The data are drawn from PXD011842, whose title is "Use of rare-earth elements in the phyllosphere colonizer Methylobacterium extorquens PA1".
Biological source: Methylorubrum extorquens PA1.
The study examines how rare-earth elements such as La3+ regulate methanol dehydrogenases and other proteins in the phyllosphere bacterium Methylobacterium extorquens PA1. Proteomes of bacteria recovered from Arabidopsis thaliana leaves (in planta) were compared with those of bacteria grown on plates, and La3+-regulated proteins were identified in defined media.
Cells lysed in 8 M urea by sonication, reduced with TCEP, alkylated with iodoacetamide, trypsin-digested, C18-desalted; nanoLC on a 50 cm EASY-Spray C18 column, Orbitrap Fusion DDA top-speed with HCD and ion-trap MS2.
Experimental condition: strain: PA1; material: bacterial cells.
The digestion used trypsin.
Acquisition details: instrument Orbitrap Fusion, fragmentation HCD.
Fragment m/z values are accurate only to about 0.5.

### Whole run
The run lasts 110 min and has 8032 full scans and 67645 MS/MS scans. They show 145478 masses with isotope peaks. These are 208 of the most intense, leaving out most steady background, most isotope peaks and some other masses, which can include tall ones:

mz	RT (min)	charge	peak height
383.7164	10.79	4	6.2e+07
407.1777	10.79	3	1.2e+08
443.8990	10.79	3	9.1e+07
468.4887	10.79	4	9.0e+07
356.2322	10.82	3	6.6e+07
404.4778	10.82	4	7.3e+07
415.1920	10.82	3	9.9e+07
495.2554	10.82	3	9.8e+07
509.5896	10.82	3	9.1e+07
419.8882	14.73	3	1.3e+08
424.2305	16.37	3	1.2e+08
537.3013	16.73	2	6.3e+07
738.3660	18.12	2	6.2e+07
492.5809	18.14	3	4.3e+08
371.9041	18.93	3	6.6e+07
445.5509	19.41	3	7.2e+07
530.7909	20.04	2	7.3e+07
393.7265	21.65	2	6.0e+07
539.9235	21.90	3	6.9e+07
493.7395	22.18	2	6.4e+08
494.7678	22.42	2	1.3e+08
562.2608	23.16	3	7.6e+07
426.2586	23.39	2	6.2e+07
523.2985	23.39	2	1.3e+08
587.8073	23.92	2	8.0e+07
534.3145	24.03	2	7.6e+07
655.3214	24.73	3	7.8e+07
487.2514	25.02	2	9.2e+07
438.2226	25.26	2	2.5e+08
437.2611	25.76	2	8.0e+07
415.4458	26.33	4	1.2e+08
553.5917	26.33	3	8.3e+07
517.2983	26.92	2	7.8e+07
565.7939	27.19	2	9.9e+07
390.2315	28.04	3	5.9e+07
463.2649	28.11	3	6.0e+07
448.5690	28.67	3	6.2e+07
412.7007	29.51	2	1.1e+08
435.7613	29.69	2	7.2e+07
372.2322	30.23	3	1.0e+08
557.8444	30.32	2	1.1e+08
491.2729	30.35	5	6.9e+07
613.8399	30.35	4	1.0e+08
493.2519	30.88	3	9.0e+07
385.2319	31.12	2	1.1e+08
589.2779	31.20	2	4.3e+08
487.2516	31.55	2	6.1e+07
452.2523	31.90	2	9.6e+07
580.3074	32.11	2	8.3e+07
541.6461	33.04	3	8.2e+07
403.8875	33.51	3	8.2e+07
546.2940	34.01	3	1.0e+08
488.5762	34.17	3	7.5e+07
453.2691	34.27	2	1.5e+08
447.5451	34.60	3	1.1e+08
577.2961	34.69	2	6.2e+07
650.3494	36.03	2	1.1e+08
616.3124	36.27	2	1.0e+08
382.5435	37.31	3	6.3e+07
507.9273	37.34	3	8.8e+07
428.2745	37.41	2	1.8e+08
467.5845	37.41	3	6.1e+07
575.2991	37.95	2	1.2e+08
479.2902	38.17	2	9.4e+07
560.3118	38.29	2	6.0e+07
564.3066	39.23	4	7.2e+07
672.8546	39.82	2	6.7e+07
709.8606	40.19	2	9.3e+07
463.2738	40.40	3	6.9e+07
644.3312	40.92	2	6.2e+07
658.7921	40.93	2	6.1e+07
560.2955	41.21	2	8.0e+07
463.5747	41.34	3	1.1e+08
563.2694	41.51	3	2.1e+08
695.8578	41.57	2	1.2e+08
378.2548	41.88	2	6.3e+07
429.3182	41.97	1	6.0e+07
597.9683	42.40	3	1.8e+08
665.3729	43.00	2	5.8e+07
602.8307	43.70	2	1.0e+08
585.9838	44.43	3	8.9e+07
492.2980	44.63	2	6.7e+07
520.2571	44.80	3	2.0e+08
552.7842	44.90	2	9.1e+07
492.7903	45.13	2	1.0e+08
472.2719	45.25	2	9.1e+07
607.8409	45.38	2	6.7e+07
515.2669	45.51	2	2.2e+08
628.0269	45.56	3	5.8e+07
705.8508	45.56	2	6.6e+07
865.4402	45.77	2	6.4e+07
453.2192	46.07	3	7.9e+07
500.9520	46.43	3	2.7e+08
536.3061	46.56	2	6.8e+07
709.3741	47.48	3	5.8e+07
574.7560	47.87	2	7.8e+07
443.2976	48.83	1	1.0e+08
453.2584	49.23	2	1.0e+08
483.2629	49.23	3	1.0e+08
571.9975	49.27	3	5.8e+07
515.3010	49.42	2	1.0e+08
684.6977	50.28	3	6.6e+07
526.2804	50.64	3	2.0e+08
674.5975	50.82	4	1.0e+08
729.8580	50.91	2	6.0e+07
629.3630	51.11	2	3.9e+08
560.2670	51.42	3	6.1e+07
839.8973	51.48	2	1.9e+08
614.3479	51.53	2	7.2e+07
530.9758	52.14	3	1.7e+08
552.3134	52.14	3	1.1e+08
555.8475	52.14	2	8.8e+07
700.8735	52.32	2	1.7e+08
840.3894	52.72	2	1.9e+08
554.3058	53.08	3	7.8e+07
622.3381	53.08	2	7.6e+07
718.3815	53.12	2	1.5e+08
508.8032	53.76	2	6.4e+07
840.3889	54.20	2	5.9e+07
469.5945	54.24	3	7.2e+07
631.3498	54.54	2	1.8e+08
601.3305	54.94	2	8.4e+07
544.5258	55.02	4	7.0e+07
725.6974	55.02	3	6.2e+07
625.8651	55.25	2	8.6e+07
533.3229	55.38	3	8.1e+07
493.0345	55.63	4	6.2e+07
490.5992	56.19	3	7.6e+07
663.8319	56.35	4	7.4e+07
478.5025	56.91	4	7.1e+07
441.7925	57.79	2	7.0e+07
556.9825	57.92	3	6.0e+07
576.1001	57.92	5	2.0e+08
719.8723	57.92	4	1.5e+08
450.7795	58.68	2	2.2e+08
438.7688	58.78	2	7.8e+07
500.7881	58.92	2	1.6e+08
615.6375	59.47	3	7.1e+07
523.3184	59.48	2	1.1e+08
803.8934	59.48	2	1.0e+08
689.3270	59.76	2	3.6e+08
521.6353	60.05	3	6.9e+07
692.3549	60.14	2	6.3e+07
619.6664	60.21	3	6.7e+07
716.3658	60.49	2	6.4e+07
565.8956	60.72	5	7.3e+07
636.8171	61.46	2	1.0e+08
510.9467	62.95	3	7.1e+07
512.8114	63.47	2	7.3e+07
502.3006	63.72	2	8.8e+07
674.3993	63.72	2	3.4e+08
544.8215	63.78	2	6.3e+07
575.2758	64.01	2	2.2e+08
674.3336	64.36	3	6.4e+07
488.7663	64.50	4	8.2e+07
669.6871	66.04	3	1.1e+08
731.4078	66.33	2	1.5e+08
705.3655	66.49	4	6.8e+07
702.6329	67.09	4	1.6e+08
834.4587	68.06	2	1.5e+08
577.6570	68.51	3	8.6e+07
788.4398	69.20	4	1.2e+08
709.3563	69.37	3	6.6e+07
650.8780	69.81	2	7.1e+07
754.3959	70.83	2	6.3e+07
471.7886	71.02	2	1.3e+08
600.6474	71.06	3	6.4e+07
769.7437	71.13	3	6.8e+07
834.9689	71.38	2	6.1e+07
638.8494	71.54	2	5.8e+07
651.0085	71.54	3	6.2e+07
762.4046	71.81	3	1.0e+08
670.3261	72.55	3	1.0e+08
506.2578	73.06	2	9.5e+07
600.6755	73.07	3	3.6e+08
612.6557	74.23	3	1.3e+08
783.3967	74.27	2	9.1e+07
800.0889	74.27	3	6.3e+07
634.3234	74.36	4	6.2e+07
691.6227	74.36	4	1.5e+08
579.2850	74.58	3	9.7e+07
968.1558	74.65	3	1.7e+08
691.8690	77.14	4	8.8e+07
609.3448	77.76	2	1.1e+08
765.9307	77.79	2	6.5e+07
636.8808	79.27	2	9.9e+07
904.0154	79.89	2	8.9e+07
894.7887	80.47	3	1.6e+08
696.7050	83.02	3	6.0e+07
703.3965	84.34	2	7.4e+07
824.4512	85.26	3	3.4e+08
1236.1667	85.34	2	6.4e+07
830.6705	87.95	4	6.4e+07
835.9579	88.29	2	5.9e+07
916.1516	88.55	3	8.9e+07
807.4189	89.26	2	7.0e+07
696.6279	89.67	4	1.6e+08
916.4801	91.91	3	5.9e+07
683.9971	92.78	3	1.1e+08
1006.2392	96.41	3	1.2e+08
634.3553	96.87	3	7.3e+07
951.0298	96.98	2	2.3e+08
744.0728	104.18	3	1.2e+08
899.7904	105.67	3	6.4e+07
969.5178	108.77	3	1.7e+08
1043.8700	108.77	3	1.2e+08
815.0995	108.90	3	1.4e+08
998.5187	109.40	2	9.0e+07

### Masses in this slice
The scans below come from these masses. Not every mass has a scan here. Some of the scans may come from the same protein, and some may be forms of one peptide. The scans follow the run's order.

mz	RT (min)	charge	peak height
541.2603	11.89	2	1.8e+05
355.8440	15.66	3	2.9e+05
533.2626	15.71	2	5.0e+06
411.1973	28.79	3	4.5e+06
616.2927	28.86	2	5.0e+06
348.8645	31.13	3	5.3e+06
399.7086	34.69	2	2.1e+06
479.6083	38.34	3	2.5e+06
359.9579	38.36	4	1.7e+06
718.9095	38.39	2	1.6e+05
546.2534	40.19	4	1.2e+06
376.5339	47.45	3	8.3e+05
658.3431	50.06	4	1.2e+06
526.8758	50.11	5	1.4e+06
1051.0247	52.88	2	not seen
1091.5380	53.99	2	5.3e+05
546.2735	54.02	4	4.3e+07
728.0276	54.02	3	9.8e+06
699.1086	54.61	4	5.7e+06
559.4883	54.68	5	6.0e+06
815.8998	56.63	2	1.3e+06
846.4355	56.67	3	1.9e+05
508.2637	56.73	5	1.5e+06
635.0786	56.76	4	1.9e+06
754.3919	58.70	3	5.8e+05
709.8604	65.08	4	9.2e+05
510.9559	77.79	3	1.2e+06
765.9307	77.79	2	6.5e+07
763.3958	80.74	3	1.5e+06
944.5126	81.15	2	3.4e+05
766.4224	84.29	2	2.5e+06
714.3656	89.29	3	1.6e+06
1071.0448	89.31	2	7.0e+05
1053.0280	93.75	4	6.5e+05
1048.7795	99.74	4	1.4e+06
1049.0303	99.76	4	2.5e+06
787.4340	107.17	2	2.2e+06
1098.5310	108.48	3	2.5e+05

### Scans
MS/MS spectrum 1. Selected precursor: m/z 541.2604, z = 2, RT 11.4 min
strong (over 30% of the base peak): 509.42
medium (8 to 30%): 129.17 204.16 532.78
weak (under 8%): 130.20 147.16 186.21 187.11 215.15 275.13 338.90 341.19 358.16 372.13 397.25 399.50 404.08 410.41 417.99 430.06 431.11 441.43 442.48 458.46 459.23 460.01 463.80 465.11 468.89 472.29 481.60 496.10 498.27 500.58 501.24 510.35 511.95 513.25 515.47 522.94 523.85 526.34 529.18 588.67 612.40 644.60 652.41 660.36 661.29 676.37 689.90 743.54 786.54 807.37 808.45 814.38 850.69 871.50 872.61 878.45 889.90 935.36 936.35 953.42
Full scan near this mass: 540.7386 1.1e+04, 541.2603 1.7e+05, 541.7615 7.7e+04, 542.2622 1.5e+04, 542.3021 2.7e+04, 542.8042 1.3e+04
Proposed sequence: RGTDVM[+15.9949]MAGK
Probability: 0.60
Runners-up: RGTDVMM[+15.9949]AGK (0.40)
The fragments leave the site open.
Source protein: Adenosylhomocysteinase (ahcY, A9VYP7, Methylorubrum extorquens)
Fragment annotation (first sequence): 147.16 y1 +K, 204.16 y2 +G, 275.13 y3 +A, 430.06 b4, 529.18 b5 +V, 807.37 b7 +M[+15.9949]M, 878.45 b8 +A, 935.36 b9 +G, 129.17 a1 or y1-H2O, 431.11 b4 M+1, 808.45 b7 M+1, 936.35 b9 M+1

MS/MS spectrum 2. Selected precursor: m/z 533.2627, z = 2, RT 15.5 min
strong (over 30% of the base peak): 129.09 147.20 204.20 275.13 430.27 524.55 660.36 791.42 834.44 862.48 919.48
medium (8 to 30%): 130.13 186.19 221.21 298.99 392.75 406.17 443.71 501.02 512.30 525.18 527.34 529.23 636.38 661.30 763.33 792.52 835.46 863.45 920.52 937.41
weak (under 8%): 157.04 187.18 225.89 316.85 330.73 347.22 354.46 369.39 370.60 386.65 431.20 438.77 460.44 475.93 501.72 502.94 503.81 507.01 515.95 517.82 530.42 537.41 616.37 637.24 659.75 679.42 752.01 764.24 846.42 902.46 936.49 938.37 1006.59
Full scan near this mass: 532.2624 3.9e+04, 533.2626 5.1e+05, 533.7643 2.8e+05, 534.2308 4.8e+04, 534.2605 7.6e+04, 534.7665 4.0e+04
Proposed sequence: RGTDVMMAGK
Probability: 0.99
Source protein: Adenosylhomocysteinase (ahcY, A9VYP7, Methylorubrum extorquens)
Fragment annotation: 147.20 y1 +K, 204.20 y2 +G, 275.13 y3 +A, 406.17 y4 +M, 537.41 y5 +M, 636.38 y6 +V, 430.27 b4, 529.23 b5 +V, 660.36 b6 +M, 791.42 b7 +M, 862.48 b8 +A, 919.48 b9 +G, 512.30 b5-NH3, 902.46 b9-NH3, 129.09 a1 or y1-H2O, 186.19 a2 or y2-H2O, 524.55 precursor-H2O^2, 431.20 b4 M+1, 530.42 b5 M+1, 637.24 y6 M+1, 661.30 b6 M+1, 792.52 b7 M+1, 863.45 b8 M+1, 920.52 b9 M+1

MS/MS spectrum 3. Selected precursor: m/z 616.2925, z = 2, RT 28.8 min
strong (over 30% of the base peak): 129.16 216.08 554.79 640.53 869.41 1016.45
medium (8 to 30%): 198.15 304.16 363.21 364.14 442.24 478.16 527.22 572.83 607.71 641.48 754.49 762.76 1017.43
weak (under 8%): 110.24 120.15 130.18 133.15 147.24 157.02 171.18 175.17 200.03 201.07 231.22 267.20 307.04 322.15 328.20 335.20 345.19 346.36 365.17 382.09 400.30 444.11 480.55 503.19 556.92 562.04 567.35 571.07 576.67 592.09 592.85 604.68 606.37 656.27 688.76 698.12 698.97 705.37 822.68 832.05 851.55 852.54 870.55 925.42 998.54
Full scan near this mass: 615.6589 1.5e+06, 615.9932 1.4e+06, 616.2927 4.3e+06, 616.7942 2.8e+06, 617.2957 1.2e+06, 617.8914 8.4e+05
Proposed sequence: SKFDNLYGC[+57.0215]K
Probability: 0.99
Source protein: Adenosylhomocysteinase (ahcY, A9VYP7, Methylorubrum extorquens)
Fragment annotation: 147.24 y1 +K, 307.04 y2 +C[+57.0215], 364.14 y3 +G, 527.22 y4 +Y, 640.53 y5 +L, 754.49 y6 +N, 869.41 y7 +D, 1016.45 y8 +F, 572.83 y9^2 +K, 216.08 b2 +SK, 363.21 b3 +F, 478.16 b4 +D, 705.37 b6 +NL, 925.42 b8 +YG, 129.16 y1-H2O, 998.54 y8-H2O, 198.15 b2-H2O, 345.19 b3-H2O, 335.20 a3, 120.15 F immonium, 365.17 y3 M+1, 641.48 y5 M+1, 870.55 y7 M+1, 1017.43 y8 M+1

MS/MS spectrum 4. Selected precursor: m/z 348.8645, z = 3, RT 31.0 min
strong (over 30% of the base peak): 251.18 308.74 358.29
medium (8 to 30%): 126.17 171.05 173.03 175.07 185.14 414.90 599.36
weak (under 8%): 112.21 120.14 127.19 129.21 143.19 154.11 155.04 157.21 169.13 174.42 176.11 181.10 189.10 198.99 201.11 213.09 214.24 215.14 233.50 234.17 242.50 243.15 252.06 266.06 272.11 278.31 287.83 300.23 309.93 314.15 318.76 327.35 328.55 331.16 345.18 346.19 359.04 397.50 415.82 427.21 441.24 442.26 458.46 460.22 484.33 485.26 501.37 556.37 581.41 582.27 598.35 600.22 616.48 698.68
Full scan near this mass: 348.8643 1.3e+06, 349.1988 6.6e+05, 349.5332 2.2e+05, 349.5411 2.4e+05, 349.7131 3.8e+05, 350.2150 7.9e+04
Proposed sequence: ESLVDGIRR
Probability: 0.99
Source protein: Adenosylhomocysteinase (ahcY, A9VYP7, Methylorubrum extorquens)
Fragment annotation: 175.07 y1 +R, 331.16 y2 +R, 501.37 y4 +GI, 251.18 y4^2, 616.48 y5 +D, 308.74 y5^2, 358.29 y6^2 +V, 414.90 y7^2 +L, 458.46 y8^2 +S, 599.36 y5-NH3, 600.22 y5-NH3 M+1

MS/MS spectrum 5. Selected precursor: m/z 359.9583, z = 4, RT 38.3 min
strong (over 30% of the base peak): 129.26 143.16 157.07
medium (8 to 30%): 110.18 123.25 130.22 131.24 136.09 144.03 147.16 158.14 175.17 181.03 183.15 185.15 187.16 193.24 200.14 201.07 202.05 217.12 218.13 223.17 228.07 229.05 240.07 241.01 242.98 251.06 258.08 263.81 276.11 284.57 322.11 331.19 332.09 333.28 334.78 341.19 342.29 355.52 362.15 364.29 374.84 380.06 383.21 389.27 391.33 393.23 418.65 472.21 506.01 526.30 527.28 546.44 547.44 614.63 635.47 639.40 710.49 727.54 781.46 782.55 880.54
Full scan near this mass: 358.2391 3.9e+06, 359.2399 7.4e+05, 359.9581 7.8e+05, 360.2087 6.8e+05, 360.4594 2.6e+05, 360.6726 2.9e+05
Proposed sequence: ALDEKVAALHLEK
Probability: 0.99
Source protein: Adenosylhomocysteinase (ahcY, A9VYP7, Methylorubrum extorquens)
Fragment annotation: 147.16 y1 +K, 276.11 y2 +E, 389.27 y3 +L, 526.30 y4 +H, 263.81 y4^2, 639.40 y5 +L, 710.49 y6 +A, 781.46 y7 +A, 880.54 y8 +V, 185.15 b2 +AL, 364.29 b7^2, 129.26 y1-H2O, 157.07 a2, 110.18 H immonium, 527.28 y4 M+1

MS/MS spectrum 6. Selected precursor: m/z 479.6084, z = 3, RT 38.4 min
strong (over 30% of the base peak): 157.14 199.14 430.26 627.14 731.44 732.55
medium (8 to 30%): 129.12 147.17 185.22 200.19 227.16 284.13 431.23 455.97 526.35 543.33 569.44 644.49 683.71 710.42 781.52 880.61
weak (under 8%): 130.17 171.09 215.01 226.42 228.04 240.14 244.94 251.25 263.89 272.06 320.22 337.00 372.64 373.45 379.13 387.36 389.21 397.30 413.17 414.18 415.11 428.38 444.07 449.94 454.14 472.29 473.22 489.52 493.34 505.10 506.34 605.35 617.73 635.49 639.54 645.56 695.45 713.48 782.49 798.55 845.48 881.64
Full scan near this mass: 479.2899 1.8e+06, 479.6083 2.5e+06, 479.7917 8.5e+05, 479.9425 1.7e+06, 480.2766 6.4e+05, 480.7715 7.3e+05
Same neutral mass as scan 5, at another charge and at about the same time. Shared peaks include that scan's b2, y1, y3, y4, y6, y7 and y8.
Proposed sequence: ALDEKVAALHLEK
Probability: 0.99
Source protein: Adenosylhomocysteinase (ahcY, A9VYP7, Methylorubrum extorquens)
Fragment annotation: 147.17 y1 +K, 389.21 y3 +LE, 526.35 y4 +H, 710.42 y6 +AL, 781.52 y7 +A, 880.61 y8 +V, 569.44 y10^2 +EK, 627.14 y11^2 +D, 683.71 y12^2 +L, 185.22 b2 +AL, 798.55 b8, 129.12 y1-H2O, 157.14 a2, 782.49 y7 M+1, 881.64 y8 M+1

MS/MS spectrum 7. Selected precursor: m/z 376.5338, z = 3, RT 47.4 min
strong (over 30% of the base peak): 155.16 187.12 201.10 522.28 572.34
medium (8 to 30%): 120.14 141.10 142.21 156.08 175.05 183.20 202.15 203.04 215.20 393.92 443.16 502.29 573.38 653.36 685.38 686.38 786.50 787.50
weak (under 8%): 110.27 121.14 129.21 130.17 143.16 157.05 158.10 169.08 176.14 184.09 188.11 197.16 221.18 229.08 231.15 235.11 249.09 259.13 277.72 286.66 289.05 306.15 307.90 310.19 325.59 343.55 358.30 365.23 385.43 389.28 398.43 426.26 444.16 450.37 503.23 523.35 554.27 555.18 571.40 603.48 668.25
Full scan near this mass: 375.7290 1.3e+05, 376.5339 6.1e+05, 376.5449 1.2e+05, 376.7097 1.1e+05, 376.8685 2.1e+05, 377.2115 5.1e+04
Proposed sequence: DIITIEHMR
Probability: 0.99
Source protein: Adenosylhomocysteinase (ahcY, A9VYP7, Methylorubrum extorquens)
Fragment annotation: 175.05 y1 +R, 306.15 y2 +M, 572.34 y4 +EH, 286.66 y4^2, 786.50 y6 +TI, 393.92 y6^2, 450.37 y7^2 +I, 229.08 b2 +DI, 201.10 a2, 443.16 y3 or b4, 685.38 y5 or b6, 573.38 y4 M+1

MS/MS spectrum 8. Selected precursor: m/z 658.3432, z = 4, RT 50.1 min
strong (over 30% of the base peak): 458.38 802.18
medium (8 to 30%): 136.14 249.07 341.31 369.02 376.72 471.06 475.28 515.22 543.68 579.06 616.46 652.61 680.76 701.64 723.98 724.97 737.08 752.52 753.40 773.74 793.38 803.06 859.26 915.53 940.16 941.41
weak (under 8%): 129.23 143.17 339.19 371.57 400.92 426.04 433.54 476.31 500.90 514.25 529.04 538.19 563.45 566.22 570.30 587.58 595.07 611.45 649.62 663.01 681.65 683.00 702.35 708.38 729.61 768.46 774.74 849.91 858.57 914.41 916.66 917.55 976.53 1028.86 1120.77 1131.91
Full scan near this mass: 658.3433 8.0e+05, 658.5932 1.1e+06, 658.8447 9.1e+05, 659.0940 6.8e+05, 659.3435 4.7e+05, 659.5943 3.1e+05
Proposed sequence: LRPDQAAYIGVSQTGPFKPEHYR
Probability: 0.99
Source protein: Adenosylhomocysteinase (ahcY, A9VYP7, Methylorubrum extorquens)
Fragment annotation: 475.28 y3 +HYR, 701.64 y5 +PE, 976.53 y7 +FK, 616.46 y10^2 +TGP, 680.76 y11^2 +Q, 723.98 y12^2 +S, 773.74 y13^2 +V, 802.18 y14^2 +G, 858.57 y15^2 +I, 940.16 y16^2 +Y, 341.31 b6^2, 752.52 b7 +A, 376.72 b7^2, 915.53 b8 +Y, 458.38 b8^2, 515.22 b9^2 +I, 543.68 b10^2 +G, 136.14 Y immonium, 753.40 b7 M+1, 916.66 b8 M+1

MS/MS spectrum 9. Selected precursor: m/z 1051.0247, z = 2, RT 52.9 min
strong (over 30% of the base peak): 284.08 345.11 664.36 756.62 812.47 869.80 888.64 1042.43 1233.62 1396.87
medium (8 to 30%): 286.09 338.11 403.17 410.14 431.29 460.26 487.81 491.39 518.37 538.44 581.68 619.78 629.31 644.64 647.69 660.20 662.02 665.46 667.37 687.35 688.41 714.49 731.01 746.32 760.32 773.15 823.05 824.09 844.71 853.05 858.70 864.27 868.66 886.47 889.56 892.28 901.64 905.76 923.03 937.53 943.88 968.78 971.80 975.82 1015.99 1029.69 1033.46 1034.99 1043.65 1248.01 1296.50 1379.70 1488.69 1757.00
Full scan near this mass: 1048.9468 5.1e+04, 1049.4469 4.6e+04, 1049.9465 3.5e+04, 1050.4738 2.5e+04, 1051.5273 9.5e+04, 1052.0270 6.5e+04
Proposed sequence: SKFDNLYGC[+57.0215]KESLVDGIR
Probability: 0.90
Source protein: Adenosylhomocysteinase (ahcY, A9VYP7, Methylorubrum extorquens)
Fragment annotation: 888.64 y8, 1233.62 y11 +GC[+57.0215]K, 1396.87 y12 +Y, 812.47 y14^2 +NL, 943.88 y16^2 +FD, 868.66 b7, 1757.00 b15, 1379.70 y12-NH3, 687.35 b6-H2O, 688.41 b6-NH3, 345.11 y3 or b3-H2O, 460.26 y4 or b4-H2O, 1042.43 precursor-H2O^2, 889.56 y8 M+1

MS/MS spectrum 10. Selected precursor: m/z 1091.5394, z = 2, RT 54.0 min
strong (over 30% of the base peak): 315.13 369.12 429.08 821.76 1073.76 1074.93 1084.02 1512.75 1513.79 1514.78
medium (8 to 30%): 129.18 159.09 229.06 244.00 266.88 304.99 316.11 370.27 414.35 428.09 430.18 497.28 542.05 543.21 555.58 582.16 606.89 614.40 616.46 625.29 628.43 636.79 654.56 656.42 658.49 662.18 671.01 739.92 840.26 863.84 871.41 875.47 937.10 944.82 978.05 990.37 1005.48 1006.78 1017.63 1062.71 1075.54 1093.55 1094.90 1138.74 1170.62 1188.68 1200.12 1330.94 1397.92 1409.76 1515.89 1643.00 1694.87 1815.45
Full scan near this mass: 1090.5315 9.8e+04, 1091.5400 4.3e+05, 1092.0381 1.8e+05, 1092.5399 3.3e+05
Proposed sequence: WQNIKPQVDEIEFADGHR
Probability: 0.99
Source protein: Adenosylhomocysteinase (ahcY, A9VYP7, Methylorubrum extorquens)
Fragment annotation: 369.12 y3 +GHR, 1073.76 y9, 1188.68 y10 +D, 1512.75 y13 +PQV, 315.13 b2 +WQ, 429.08 b3 +N, 542.05 b4 +I, 370.27 y3 M+1, 543.21 b4 M+1

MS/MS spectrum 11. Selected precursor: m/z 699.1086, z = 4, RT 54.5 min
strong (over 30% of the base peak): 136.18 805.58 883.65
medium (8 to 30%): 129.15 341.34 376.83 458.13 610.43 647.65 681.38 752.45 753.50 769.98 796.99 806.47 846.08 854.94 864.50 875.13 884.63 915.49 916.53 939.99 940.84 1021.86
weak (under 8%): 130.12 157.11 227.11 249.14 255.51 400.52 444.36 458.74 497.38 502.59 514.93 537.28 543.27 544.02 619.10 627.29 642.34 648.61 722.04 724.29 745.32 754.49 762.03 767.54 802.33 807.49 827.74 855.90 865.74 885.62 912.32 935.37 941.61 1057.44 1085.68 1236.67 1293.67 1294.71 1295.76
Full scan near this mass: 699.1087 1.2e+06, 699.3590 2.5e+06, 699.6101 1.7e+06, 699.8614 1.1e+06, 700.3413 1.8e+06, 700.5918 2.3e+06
Compared with scan 8, the neutral mass is about 163.06 Da heavier. Recurring here: that scan's b6^2, b7, b7^2, b8, b8^2 and b9^2. Moved by the same mass, divided by the ion's charge: scan 8's y5 to 864.50 (y6 here), y11^2 to 762.03 (y12^2 here), y12^2 to 805.58 (y13^2 here), y13^2 to 854.94 (y14^2 here), y14^2 to 883.65 (y15^2 here).
Proposed sequence: LRPDQAAYIGVSQTGPFKPEHYRY
Probability: 0.99
Source protein: Adenosylhomocysteinase (ahcY, A9VYP7, Methylorubrum extorquens)
Fragment annotation: 864.50 y6, 1236.67 y9 +PFK, 1293.67 y10 +G, 647.65 y10^2, 762.03 y12^2 +QT, 805.58 y13^2 +S, 854.94 y14^2 +V, 883.65 y15^2 +G, 939.99 y16^2 +I, 1021.86 y17^2 +Y, 610.43 b5, 681.38 b6 +A, 341.34 b6^2, 752.45 b7 +A, 376.83 b7^2, 915.49 b8 +Y, 458.13 b8^2, 514.93 b9^2 +I, 1085.68 b10 +G, 846.08 y14-H2O^2, 136.18 Y immonium, 916.53 b8 M+1, 1294.71 y10 M+1

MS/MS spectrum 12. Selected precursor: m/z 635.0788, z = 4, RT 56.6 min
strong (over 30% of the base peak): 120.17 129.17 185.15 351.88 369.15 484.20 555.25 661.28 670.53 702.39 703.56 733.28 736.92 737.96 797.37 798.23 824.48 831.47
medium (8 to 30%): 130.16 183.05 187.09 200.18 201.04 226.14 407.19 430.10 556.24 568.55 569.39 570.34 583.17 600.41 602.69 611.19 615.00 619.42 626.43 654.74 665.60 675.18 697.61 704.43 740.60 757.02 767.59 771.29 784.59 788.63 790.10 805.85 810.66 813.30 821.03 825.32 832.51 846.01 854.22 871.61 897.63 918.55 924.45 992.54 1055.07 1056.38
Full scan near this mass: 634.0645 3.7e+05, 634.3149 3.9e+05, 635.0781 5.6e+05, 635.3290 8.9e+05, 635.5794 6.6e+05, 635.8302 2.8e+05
Compared with scan 10, this peptide measures about 355.22 Da heavier. Recurring here: that scan's y3. Shifted by that mass: that scan's b2 to 670.53 (b5 here), b3 to 784.59 (b6 here), b4 to 897.63 (b7 here).
Proposed sequence: NLKWQNIKPQVDEIEFADGHR
Probability: 0.99
Source protein: Adenosylhomocysteinase (ahcY, A9VYP7, Methylorubrum extorquens)
Fragment annotation: 369.15 y3 +GHR, 185.15 y3^2, 484.20 y4 +D, 555.25 y5 +A, 702.39 y6 +F, 351.88 y6^2, 831.47 y7 +E, 430.10 y11^3, 757.02 y13^2 +PQ, 821.03 y14^2 +K, 670.53 b5, 784.59 b6 +N, 897.63 b7 +I, 733.28 b12^2, 797.37 b13^2 +E, 854.22 b14^2 +I, 918.55 b15^2 +E, 813.30 y7-H2O, 200.18 a2, 788.63 b13-H2O^2 or b20^3, 120.17 F immonium, 556.24 y5 M+1, 832.51 y7 M+1

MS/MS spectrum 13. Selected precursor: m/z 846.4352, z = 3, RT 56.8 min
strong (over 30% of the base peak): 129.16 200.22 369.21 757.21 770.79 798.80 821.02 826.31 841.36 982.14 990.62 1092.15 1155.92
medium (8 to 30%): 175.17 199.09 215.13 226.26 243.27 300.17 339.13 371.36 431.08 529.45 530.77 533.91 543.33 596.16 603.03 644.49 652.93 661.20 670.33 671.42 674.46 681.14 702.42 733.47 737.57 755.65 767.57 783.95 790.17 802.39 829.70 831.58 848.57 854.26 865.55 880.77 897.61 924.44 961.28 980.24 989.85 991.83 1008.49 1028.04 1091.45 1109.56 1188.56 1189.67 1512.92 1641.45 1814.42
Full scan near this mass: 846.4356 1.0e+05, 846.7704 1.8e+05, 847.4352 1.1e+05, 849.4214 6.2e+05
The same neutral mass as scan 12, in a different charge state and at about the same time. Shared peaks include that scan's b5, b7, b14^2, y3, y6, y7, y13^2 and y14^2.
Proposed sequence: NLKWQNIKPQVDEIEFADGHR
Probability: 0.99
Source protein: Adenosylhomocysteinase (ahcY, A9VYP7, Methylorubrum extorquens)
Fragment annotation: 175.17 y1 +R, 369.21 y3 +GH, 702.42 y6 +FAD, 831.58 y7 +E, 1188.56 y10 +DEI, 644.49 y11^2 +V, 1512.92 y13 +PQ, 757.21 y13^2, 821.02 y14^2 +K, 1091.45 y18^2, 1155.92 y19^2 +K, 770.79 y19^3, 670.33 b5, 897.61 b7 +NI, 854.26 b14^2, 1028.04 b17^2 +EFA, 767.57 b6-NH3, 200.22 a2

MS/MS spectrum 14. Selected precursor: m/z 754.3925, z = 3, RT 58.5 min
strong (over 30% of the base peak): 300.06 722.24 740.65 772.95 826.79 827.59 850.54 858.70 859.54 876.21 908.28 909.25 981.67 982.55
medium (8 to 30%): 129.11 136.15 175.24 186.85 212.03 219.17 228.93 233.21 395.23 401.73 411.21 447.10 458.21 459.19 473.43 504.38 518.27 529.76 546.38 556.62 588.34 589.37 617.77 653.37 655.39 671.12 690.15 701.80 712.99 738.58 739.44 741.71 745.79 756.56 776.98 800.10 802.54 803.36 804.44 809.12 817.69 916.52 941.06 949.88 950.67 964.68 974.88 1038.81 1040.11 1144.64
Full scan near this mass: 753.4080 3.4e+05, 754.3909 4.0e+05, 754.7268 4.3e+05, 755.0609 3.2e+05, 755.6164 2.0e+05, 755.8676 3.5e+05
Proposed sequence: ADIFVTATGNKDIITIEHM[+15.9949]R
Probability: 0.99
Source protein: Adenosylhomocysteinase (ahcY, A9VYP7, Methylorubrum extorquens)
Fragment annotation: 175.24 y1 +R, 459.19 y3 +HM[+15.9949], 588.34 y4 +E, 401.73 y6^2 +TI, 458.21 y7^2 +I, 722.24 y12^2, 858.70 y15^2 +TAT, 908.28 y16^2 +V, 981.67 y17^2 +F, 186.85 b2 +AD, 300.06 b3 +I, 447.10 b4 +F, 546.38 b5 +V, 876.21 b9, 617.77 b12^2 +NKD, 518.27 a5

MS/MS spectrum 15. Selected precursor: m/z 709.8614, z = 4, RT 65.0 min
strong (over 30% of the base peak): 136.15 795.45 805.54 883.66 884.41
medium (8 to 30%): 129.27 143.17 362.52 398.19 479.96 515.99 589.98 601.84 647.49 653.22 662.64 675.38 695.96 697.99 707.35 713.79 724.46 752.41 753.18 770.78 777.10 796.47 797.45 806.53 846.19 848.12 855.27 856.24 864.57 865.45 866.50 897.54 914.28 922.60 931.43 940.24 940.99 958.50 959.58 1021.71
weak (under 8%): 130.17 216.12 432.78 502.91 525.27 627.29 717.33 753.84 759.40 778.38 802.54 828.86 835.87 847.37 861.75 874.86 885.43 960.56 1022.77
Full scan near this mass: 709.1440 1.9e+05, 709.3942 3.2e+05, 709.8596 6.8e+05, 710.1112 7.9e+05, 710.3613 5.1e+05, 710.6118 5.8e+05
Compared with scan 11, the neutral mass is about 43.01 Da heavier. Shared peaks include that scan's y6, y10^2, y13^2, y14^2, y15^2, y16^2 and y17^2. Shifted by that mass, divided by the ion's charge: that scan's b5 to 653.22, b6 to 724.46, b7 to 795.45, b7^2 to 398.19, b8 to 958.50.
Proposed sequence: [+43.0058]-LRPDQAAYIGVSQTGPFKPEHYRY
Probability: 0.70
Source protein: Adenosylhomocysteinase (ahcY, A9VYP7, Methylorubrum extorquens), if the peptide is right
Fragment annotation: 864.57 y6, 432.78 y6^2, 647.49 y10^2, 697.99 y11^2 +T, 805.54 y13^2 +SQ, 855.27 y14^2 +V, 883.66 y15^2 +G, 940.24 y16^2 +I, 627.29 y16^3, 1021.71 y17^2 +Y, 525.27 b4, 653.22 b5 +Q, 724.46 b6 +A, 795.45 b7 +A, 398.19 b7^2, 958.50 b8 +Y, 479.96 b8^2, 707.35 b6-NH3, 778.38 b7-NH3, 129.27 a1, 136.15 Y immonium, 796.47 b7 M+1, 865.45 y6 M+1, 959.58 b8 M+1

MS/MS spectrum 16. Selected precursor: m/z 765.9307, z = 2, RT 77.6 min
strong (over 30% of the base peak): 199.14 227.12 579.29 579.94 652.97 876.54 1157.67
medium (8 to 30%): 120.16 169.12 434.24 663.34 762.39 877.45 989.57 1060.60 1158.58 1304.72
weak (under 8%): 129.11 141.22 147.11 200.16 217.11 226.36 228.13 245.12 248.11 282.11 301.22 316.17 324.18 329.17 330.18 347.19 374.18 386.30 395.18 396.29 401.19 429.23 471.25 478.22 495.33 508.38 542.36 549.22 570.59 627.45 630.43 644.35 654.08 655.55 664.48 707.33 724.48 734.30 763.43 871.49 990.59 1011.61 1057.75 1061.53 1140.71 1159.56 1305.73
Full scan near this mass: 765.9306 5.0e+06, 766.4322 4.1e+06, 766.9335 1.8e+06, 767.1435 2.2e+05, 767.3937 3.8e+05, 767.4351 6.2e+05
Proposed sequence: LLFPAINVNDSVTK
Probability: 0.99
Source protein: Adenosylhomocysteinase (ahcY, A9VYP7, Methylorubrum extorquens)
Fragment annotation: 147.11 y1 +K, 248.11 y2 +T, 347.19 y3 +V, 434.24 y4 +S, 549.22 y5 +D, 663.34 y6 +N, 762.39 y7 +V, 876.54 y8 +N, 989.57 y9 +I, 495.33 y9^2, 1060.60 y10 +A, 1157.67 y11 +P, 579.29 y11^2, 1304.72 y12 +F, 652.97 y12^2, 227.12 b2 +LL, 374.18 b3 +F, 542.36 b5 +PA, 655.55 b6 +I, 129.11 y1-H2O, 329.17 y3-H2O, 199.14 a2, 627.45 a6, 120.16 F immonium, 664.48 y6 M+1, 763.43 y7 M+1, 877.45 y8 M+1, 990.59 y9 M+1, 1061.53 y10 M+1, 1158.58 y11 M+1, 1305.73 y12 M+1

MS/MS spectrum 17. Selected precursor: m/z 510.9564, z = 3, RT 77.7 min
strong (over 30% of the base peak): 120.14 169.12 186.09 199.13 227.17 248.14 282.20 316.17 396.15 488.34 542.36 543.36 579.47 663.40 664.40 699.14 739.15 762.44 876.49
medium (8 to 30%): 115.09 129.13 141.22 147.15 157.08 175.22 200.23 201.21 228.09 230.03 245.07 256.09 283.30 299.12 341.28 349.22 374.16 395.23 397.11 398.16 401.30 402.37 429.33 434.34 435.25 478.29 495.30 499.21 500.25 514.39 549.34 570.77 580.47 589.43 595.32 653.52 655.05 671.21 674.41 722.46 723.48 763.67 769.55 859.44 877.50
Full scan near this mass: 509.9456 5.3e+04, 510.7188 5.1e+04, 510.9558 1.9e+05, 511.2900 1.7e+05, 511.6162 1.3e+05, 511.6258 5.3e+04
The same neutral mass as scan 16, in a different charge state and at about the same time. Recurring here: that scan's y2, y4, y5, y6, y7, y8, y9^2 and y11^2.
Proposed sequence: LLFPAINVNDSVTK
Probability: 0.99
Source protein: Adenosylhomocysteinase (ahcY, A9VYP7, Methylorubrum extorquens)
Fragment annotation: 147.15 y1 +K, 248.14 y2 +T, 434.34 y4 +SV, 549.34 y5 +D, 663.40 y6 +N, 762.44 y7 +V, 876.49 y8 +N, 495.30 y9^2 +I, 579.47 y11^2 +PA, 227.17 b2 +LL, 542.36 b5 +FPA, 769.55 b7 +IN, 129.13 y1-H2O, 859.44 y8-NH3, 199.13 a2, 514.39 a5, 120.14 F immonium, 664.40 y6 M+1, 877.50 y8 M+1

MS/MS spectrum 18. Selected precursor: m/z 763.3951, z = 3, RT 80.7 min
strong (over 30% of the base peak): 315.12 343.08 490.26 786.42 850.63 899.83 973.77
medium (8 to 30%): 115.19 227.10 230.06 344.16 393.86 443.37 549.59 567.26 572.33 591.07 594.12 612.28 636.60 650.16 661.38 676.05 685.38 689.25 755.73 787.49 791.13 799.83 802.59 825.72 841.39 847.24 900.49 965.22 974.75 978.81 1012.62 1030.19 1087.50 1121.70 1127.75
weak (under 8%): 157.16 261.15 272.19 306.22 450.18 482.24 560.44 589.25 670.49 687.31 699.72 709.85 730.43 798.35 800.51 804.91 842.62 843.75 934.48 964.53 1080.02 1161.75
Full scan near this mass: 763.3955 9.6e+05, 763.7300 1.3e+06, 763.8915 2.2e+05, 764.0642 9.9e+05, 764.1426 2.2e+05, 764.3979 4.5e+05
Compared with scan 7, the neutral mass is about 1160.58 Da heavier. Recurring here: scan 7's y2, y4, y6 and y6^2. Shifted by that mass, divided by the ion's charge: that scan's y7^2 to 1030.19 (y18^2 here).
Proposed sequence: [+43.0058]-ADIFVTATGNKDIITIEHMR
Probability: 0.90
Source protein: Adenosylhomocysteinase (ahcY, A9VYP7, Methylorubrum extorquens)
Fragment annotation: 306.22 y2 +MR, 443.37 y3 +H, 572.33 y4 +E, 685.38 y5 +I, 786.42 y6 +T, 393.86 y6^2, 1012.62 y8 +II, 1127.75 y9 +D, 799.83 y14^2, 850.63 y15^2 +T, 973.77 y17^2 +FV, 1030.19 y18^2 +I, 1087.50 y19^2 +D, 115.19 b1 +[+43.0058]-A, 230.06 b2 +D, 343.08 b3 +I, 490.26 b4 +F, 589.25 b5 +V, 1161.75 b11, 802.59 b15^2, 157.16 y1-H2O, 791.13 y14-H2O^2, 964.53 y17-H2O^2, 315.12 a3, 899.83 y16^2 or y7, 787.49 y6 M+1

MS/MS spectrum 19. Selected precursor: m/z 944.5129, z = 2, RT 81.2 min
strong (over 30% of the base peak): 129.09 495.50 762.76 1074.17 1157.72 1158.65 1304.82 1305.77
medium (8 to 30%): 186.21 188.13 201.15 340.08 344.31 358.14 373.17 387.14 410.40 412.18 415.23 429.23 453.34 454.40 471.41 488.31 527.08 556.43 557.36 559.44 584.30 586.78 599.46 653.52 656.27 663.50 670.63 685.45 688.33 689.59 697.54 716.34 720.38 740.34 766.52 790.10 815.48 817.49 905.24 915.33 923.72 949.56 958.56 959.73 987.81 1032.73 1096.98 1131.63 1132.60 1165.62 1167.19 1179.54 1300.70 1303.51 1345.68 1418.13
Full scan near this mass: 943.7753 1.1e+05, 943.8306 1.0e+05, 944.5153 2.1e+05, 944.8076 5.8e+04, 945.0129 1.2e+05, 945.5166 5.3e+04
Relative to scan 17, this peptide measures about 357.16 Da heavier. Shared peaks include scan 17's y6 and y9^2. Moved by the same mass: that scan's b2 to 584.30 (b5 here).
Proposed sequence: EGK[+43.0058]LLFPAINVNDSVTK
Probability: 0.60
Runners-up: [+43.0058]-EGKLLFPAINVNDSVTK (0.25)
The fragments leave the site open.
Source protein: Adenosylhomocysteinase (ahcY, A9VYP7, Methylorubrum extorquens)
Fragment annotation (first sequence): 663.50 y6, 495.50 y9^2 +INV, 1157.72 y11 +PA, 1304.82 y12 +F, 358.14 b3 +EGK[+43.0058], 471.41 b4 +L, 584.30 b5 +L, 670.63 b12^2, 129.09 y1-H2O, 453.34 b4-H2O, 556.43 a5, 762.76 y7 or b14-H2O^2, 1305.77 y12 M+1

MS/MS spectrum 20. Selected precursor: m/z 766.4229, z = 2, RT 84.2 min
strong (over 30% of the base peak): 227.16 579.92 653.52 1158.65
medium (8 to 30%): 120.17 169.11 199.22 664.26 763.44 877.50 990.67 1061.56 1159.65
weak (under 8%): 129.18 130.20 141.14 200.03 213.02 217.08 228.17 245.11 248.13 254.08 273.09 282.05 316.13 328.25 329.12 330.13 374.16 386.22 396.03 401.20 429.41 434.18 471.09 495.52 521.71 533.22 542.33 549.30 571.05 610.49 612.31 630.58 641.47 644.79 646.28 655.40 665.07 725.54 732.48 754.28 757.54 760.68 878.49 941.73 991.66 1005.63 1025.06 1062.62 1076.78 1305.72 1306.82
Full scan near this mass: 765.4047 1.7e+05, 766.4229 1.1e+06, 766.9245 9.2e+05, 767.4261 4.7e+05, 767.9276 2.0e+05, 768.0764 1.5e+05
Compared with scan 17, the neutral mass is about 0.98 Da heavier. Recurring here: that scan's b2, b5, y2, y4, y5 and y11^2.
Proposed sequence: LLFPAINVN[+0.9840]DSVTK
Probability: 0.98
Source protein: Adenosylhomocysteinase (ahcY, A9VYP7, Methylorubrum extorquens)
Fragment annotation: 248.13 y2 +TK, 434.18 y4 +SV, 549.30 y5 +D, 664.26 y6 +N[+0.9840], 763.44 y7 +V, 877.50 y8 +N, 990.67 y9 +I, 1061.56 y10 +A, 1158.65 y11 +P, 579.92 y11^2, 1305.72 y12 +F, 653.52 y12^2, 227.16 b2 +LL, 374.16 b3 +F, 542.33 b5 +PA, 655.40 b6 +I, 129.18 y1-H2O, 646.28 y6-H2O, 199.22 a2, 757.54 precursor-H2O^2, 120.17 F immonium, 665.07 y6 M+1, 878.49 y8 M+1, 991.66 y9 M+1, 1062.62 y10 M+1, 1159.65 y11 M+1

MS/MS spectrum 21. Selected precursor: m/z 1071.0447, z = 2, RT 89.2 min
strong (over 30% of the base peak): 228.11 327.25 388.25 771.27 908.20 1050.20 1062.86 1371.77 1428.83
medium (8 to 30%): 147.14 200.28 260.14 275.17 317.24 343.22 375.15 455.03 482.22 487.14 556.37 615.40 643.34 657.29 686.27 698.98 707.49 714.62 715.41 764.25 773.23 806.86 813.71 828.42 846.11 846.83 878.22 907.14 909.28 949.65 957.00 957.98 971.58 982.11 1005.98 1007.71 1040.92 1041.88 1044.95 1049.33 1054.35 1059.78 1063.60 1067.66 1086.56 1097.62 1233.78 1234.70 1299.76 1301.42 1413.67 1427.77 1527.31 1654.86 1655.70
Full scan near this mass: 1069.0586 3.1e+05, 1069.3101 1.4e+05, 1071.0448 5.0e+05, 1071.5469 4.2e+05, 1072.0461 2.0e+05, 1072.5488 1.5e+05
Proposed sequence: [+43.0058]-AIVC[+57.0215]NIGHFDNEIQVAGLK
Probability: 0.90
Source protein: Adenosylhomocysteinase (ahcY, A9VYP7, Methylorubrum extorquens)
Fragment annotation: 147.14 y1 +K, 260.14 y2 +L, 317.24 y3 +G, 388.25 y4 +A, 615.40 y6 +QV, 971.58 y9 +NEI, 1086.56 y10 +D, 1233.78 y11 +F, 1427.77 y13 +GH, 228.11 b2 +[+43.0058]-AI, 327.25 b3 +V, 771.27 b7, 1413.67 b12, 707.49 b12^2, 200.28 a2, 487.14 b4 or y5, 686.27 a6 or y12^2, 714.62 y13^2 or b6, 908.20 y16^2 or b8, 1654.86 y15 or b14, 1062.86 precursor-NH3^2

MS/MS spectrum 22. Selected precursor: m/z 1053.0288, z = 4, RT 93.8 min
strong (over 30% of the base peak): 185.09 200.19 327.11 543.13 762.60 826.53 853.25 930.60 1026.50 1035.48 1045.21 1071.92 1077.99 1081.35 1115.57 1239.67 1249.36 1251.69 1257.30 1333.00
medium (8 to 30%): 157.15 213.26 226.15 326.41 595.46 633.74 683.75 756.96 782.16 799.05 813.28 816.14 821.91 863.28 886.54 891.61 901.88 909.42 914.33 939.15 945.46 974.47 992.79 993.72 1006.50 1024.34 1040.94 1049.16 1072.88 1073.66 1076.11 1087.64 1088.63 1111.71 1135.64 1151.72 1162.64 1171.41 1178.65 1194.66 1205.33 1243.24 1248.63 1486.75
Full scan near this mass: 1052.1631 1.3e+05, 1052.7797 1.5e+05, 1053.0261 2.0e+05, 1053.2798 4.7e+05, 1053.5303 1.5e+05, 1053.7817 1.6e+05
Proposed sequence: LVNLGNATGHPSFVM[+15.9949]SASFTNQTLAQIELWTNPGKYER via the M+1 peak
Probability: 0.70
Runners-up: LVNLGN[+0.9840]ATGHPSFVM[+15.9949]SASFTNQTLAQIELWTNPGKYER (0.10)
Deamidation and a 13C precursor both add about 1 Da.
Source protein: Adenosylhomocysteinase (ahcY, A9VYP7, Methylorubrum extorquens), if the peptide is right
Fragment annotation (first sequence): 595.46 y4, 863.28 y7 +NPG, 853.25 y14^2, 909.42 y15^2 +L, 1205.33 y20^2, 1248.63 y21^2 +S, 1077.99 y28^3, 1257.30 y34^3, 1333.00 y36^3 +NL, 213.26 b2 +LV, 327.11 b3 +N, 974.47 b19^2, 157.15 y1-H2O, 185.09 a2, 1024.34 b20^2 or y17^2, 1081.35 b21^2 or y18^2

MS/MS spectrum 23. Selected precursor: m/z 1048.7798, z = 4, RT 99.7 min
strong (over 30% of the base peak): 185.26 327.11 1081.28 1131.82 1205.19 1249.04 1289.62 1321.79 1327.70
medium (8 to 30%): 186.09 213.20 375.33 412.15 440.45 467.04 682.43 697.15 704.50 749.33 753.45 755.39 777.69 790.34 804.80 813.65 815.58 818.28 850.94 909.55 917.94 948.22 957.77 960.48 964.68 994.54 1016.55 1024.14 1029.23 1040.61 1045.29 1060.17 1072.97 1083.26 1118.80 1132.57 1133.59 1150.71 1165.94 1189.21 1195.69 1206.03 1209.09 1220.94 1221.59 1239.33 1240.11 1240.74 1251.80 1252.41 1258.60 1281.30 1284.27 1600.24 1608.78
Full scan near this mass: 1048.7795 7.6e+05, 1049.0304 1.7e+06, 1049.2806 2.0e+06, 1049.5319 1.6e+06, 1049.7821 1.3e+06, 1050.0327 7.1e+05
Proposed sequence: LVNLGNATGHPSFVMSASFTNQTLAQIELWTNPGKYER
Probability: 0.99
Source protein: Adenosylhomocysteinase (ahcY, A9VYP7, Methylorubrum extorquens)
Fragment annotation: 467.04 y3 +YER, 749.33 y6 +PGK, 375.33 y6^2, 964.68 y8 +TN, 1150.71 y9 +W, 697.15 y11^2 +EL, 753.45 y12^2 +I, 909.55 y15^2 +LAQ, 1024.14 y17^2 +QT, 1081.28 y18^2 +N, 1131.82 y19^2 +T, 1205.19 y20^2 +F, 1249.04 y21^2 +S, 1284.27 y22^2 +A, 1327.70 y23^2 +S, 1251.80 y34^3, 1289.62 y35^3 +L, 213.20 b2 +LV, 327.11 b3 +N, 440.45 b4 +L, 682.43 b7 +GNA, 704.50 b14^2, 813.65 b16^2 +MS, 1016.55 b20^2, 185.26 a2, 960.48 b10-NH3 or y16^2, 1608.78 b16-NH3 or y28^2

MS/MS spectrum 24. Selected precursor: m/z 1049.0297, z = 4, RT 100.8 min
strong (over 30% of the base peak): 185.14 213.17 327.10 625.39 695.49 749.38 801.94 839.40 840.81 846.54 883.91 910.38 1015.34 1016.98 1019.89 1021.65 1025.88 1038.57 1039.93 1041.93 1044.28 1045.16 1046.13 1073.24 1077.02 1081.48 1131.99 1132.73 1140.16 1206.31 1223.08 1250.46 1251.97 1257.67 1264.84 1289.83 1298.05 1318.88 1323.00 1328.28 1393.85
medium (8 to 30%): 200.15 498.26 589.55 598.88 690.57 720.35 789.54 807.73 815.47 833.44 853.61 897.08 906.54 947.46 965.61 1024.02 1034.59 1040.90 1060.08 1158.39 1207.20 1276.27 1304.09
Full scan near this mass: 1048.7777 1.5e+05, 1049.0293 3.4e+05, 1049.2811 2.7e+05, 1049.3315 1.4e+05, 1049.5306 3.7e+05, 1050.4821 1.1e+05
Relative to scan 23, this peptide measures about 1.00 Da heavier. Recurring here: scan 23's b2, b20^2, y6 and y35^3.
Proposed sequence: LVNLGNATGHPSFVMSASFTNQTLAQIELWTN[+0.9840]PGKYER
Probability: 0.70
Runners-up: LVNLGNATGHPSFVMSASFTNQTLAQIELWTNPGKYER via the M+1 peak (0.05)
Deamidation and a 13C precursor both add about 1 Da.
Source protein: Adenosylhomocysteinase (ahcY, A9VYP7, Methylorubrum extorquens), if the peptide is right
Fragment annotation (first sequence): 749.38 y6, 965.61 y8 +TN[+0.9840], 1264.84 y10 +LW, 853.61 y14^2, 833.44 y21^3, 1328.28 y23^2 +SA, 1289.83 y35^3, 213.17 b2 +LV, 1016.98 b20^2, 947.46 y8-H2O, 185.14 a2, 327.10 b3 or y5^2, 1393.85 y11 or y24^2

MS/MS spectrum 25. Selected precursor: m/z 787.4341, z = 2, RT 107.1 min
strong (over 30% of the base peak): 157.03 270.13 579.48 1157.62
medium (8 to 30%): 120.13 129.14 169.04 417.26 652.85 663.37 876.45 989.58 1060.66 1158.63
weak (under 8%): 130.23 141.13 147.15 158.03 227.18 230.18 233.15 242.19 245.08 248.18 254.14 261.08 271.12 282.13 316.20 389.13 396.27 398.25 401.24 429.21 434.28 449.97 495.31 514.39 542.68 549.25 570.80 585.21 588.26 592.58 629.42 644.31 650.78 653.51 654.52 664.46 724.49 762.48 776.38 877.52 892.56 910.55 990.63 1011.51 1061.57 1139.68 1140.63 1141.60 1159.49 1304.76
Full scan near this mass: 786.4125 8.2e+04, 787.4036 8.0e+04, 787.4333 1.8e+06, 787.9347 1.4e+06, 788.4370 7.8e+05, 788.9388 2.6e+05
Relative to scan 17, this peptide measures about 43.01 Da heavier. Recurring here: that scan's y2, y4, y5, y6, y7, y8, y9^2 and y11^2. Shifted by that mass: that scan's b2 to 270.13.
Proposed sequence: [+43.0058]-LLFPAINVNDSVTK
Probability: 0.85
Source protein: Adenosylhomocysteinase (ahcY, A9VYP7, Methylorubrum extorquens)
Fragment annotation: 147.15 y1 +K, 248.18 y2 +T, 434.28 y4 +SV, 549.25 y5 +D, 663.37 y6 +N, 762.48 y7 +V, 876.45 y8 +N, 989.58 y9 +I, 495.31 y9^2, 1060.66 y10 +A, 1157.62 y11 +P, 579.48 y11^2, 1304.76 y12 +F, 652.85 y12^2, 157.03 b1 +[+43.0058]-L, 270.13 b2 +L, 417.26 b3 +F, 242.19 a2, 129.14 a1 or y1-H2O, 120.13 F immonium, 664.46 y6 M+1, 877.52 y8 M+1, 990.63 y9 M+1, 1061.57 y10 M+1, 1158.63 y11 M+1

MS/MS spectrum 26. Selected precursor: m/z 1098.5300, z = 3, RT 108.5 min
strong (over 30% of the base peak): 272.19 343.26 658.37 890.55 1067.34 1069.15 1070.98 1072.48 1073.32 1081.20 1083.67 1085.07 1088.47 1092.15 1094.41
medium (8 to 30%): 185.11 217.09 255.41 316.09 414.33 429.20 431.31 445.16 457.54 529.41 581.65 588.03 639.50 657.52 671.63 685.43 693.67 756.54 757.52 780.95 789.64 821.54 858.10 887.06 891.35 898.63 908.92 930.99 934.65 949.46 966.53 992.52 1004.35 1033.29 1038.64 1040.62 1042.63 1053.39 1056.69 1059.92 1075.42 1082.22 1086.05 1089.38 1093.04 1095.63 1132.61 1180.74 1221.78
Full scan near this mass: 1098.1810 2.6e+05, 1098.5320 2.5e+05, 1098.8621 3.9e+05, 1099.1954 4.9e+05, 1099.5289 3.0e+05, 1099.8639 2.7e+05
Proposed sequence: VLVSEIDPIC[+57.0215]ALQAAM[+15.9949]EGYEVVTMEDAAPR
Probability: 0.90
Source protein: Adenosylhomocysteinase (ahcY, A9VYP7, Methylorubrum extorquens)
Fragment annotation: 272.19 y2 +PR, 343.26 y3 +A, 414.33 y4 +A, 529.41 y5 +D, 658.37 y6 +E, 890.55 y8 +TM, 1088.47 y10 +VV, 992.52 y18^2, 756.54 b7, 966.53 b9 +PI, 1089.38 y10 M+1

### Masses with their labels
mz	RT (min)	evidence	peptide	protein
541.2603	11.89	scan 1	RGTDVM[+15.9949]MAGK (site uncertain)	ahcY
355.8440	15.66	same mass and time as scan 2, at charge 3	RGTDVMMAGK	ahcY
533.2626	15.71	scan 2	RGTDVMMAGK	ahcY
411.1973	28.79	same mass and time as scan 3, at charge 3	SKFDNLYGC[+57.0215]K	ahcY
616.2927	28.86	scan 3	SKFDNLYGC[+57.0215]K	ahcY
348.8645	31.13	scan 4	ESLVDGIRR	ahcY
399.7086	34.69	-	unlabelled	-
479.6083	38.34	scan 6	ALDEKVAALHLEK	ahcY
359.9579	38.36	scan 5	ALDEKVAALHLEK	ahcY
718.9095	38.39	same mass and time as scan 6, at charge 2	ALDEKVAALHLEK	ahcY
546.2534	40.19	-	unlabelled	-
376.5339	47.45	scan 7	DIITIEHMR	ahcY
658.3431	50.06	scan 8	LRPDQAAYIGVSQTGPFKPEHYR	ahcY
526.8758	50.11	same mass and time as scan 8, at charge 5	LRPDQAAYIGVSQTGPFKPEHYR	ahcY
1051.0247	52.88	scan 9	SKFDNLYGC[+57.0215]KESLVDGIR	ahcY
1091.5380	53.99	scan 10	WQNIKPQVDEIEFADGHR	ahcY
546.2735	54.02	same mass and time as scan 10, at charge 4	WQNIKPQVDEIEFADGHR	ahcY
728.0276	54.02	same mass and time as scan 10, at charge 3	WQNIKPQVDEIEFADGHR	ahcY
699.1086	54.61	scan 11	LRPDQAAYIGVSQTGPFKPEHYRY	ahcY
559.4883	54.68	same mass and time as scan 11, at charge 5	LRPDQAAYIGVSQTGPFKPEHYRY	ahcY
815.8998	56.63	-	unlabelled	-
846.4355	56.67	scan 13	NLKWQNIKPQVDEIEFADGHR	ahcY
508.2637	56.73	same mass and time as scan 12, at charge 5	NLKWQNIKPQVDEIEFADGHR	ahcY
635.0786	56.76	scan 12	NLKWQNIKPQVDEIEFADGHR	ahcY
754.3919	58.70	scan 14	ADIFVTATGNKDIITIEHM[+15.9949]R	ahcY
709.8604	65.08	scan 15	[+43.0058]-LRPDQAAYIGVSQTGPFKPEHYRY (uncertain)	ahcY, if the peptide is right
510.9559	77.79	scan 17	LLFPAINVNDSVTK	ahcY
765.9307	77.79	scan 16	LLFPAINVNDSVTK	ahcY
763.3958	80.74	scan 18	[+43.0058]-ADIFVTATGNKDIITIEHMR	ahcY
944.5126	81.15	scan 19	EGK[+43.0058]LLFPAINVNDSVTK (site uncertain)	ahcY
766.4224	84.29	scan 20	LLFPAINVN[+0.9840]DSVTK	ahcY
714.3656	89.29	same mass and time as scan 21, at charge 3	[+43.0058]-AIVC[+57.0215]NIGHFDNEIQVAGLK	ahcY
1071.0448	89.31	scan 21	[+43.0058]-AIVC[+57.0215]NIGHFDNEIQVAGLK	ahcY
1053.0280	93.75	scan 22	LVNLGNATGHPSFVM[+15.9949]SASFTNQTLAQIELWTNPGKYER via the M+1 peak (uncertain)	ahcY, if the peptide is right
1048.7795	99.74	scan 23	LVNLGNATGHPSFVMSASFTNQTLAQIELWTNPGKYER	ahcY
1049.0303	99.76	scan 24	LVNLGNATGHPSFVMSASFTNQTLAQIELWTN[+0.9840]PGKYER (uncertain)	ahcY, if the peptide is right
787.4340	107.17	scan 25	[+43.0058]-LLFPAINVNDSVTK	ahcY
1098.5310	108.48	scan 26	VLVSEIDPIC[+57.0215]ALQAAM[+15.9949]EGYEVVTMEDAAPR	ahcY

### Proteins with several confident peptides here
- Scans 1, 2, 3, 4, 5, 6, 7, 8, 9, 10, 11, 12, 13, 14, 16, 17, 18, 19, 20, 21, 23, 25 and 26: 16 peptides of Adenosylhomocysteinase (ahcY, A9VYP7, Methylorubrum extorquens). These scans cover residues 208-252, 277-326, 332-371, 380-417, 425-437 and 445-468 of its 468 residues. Scans 15, 22 and 24 may belong here too.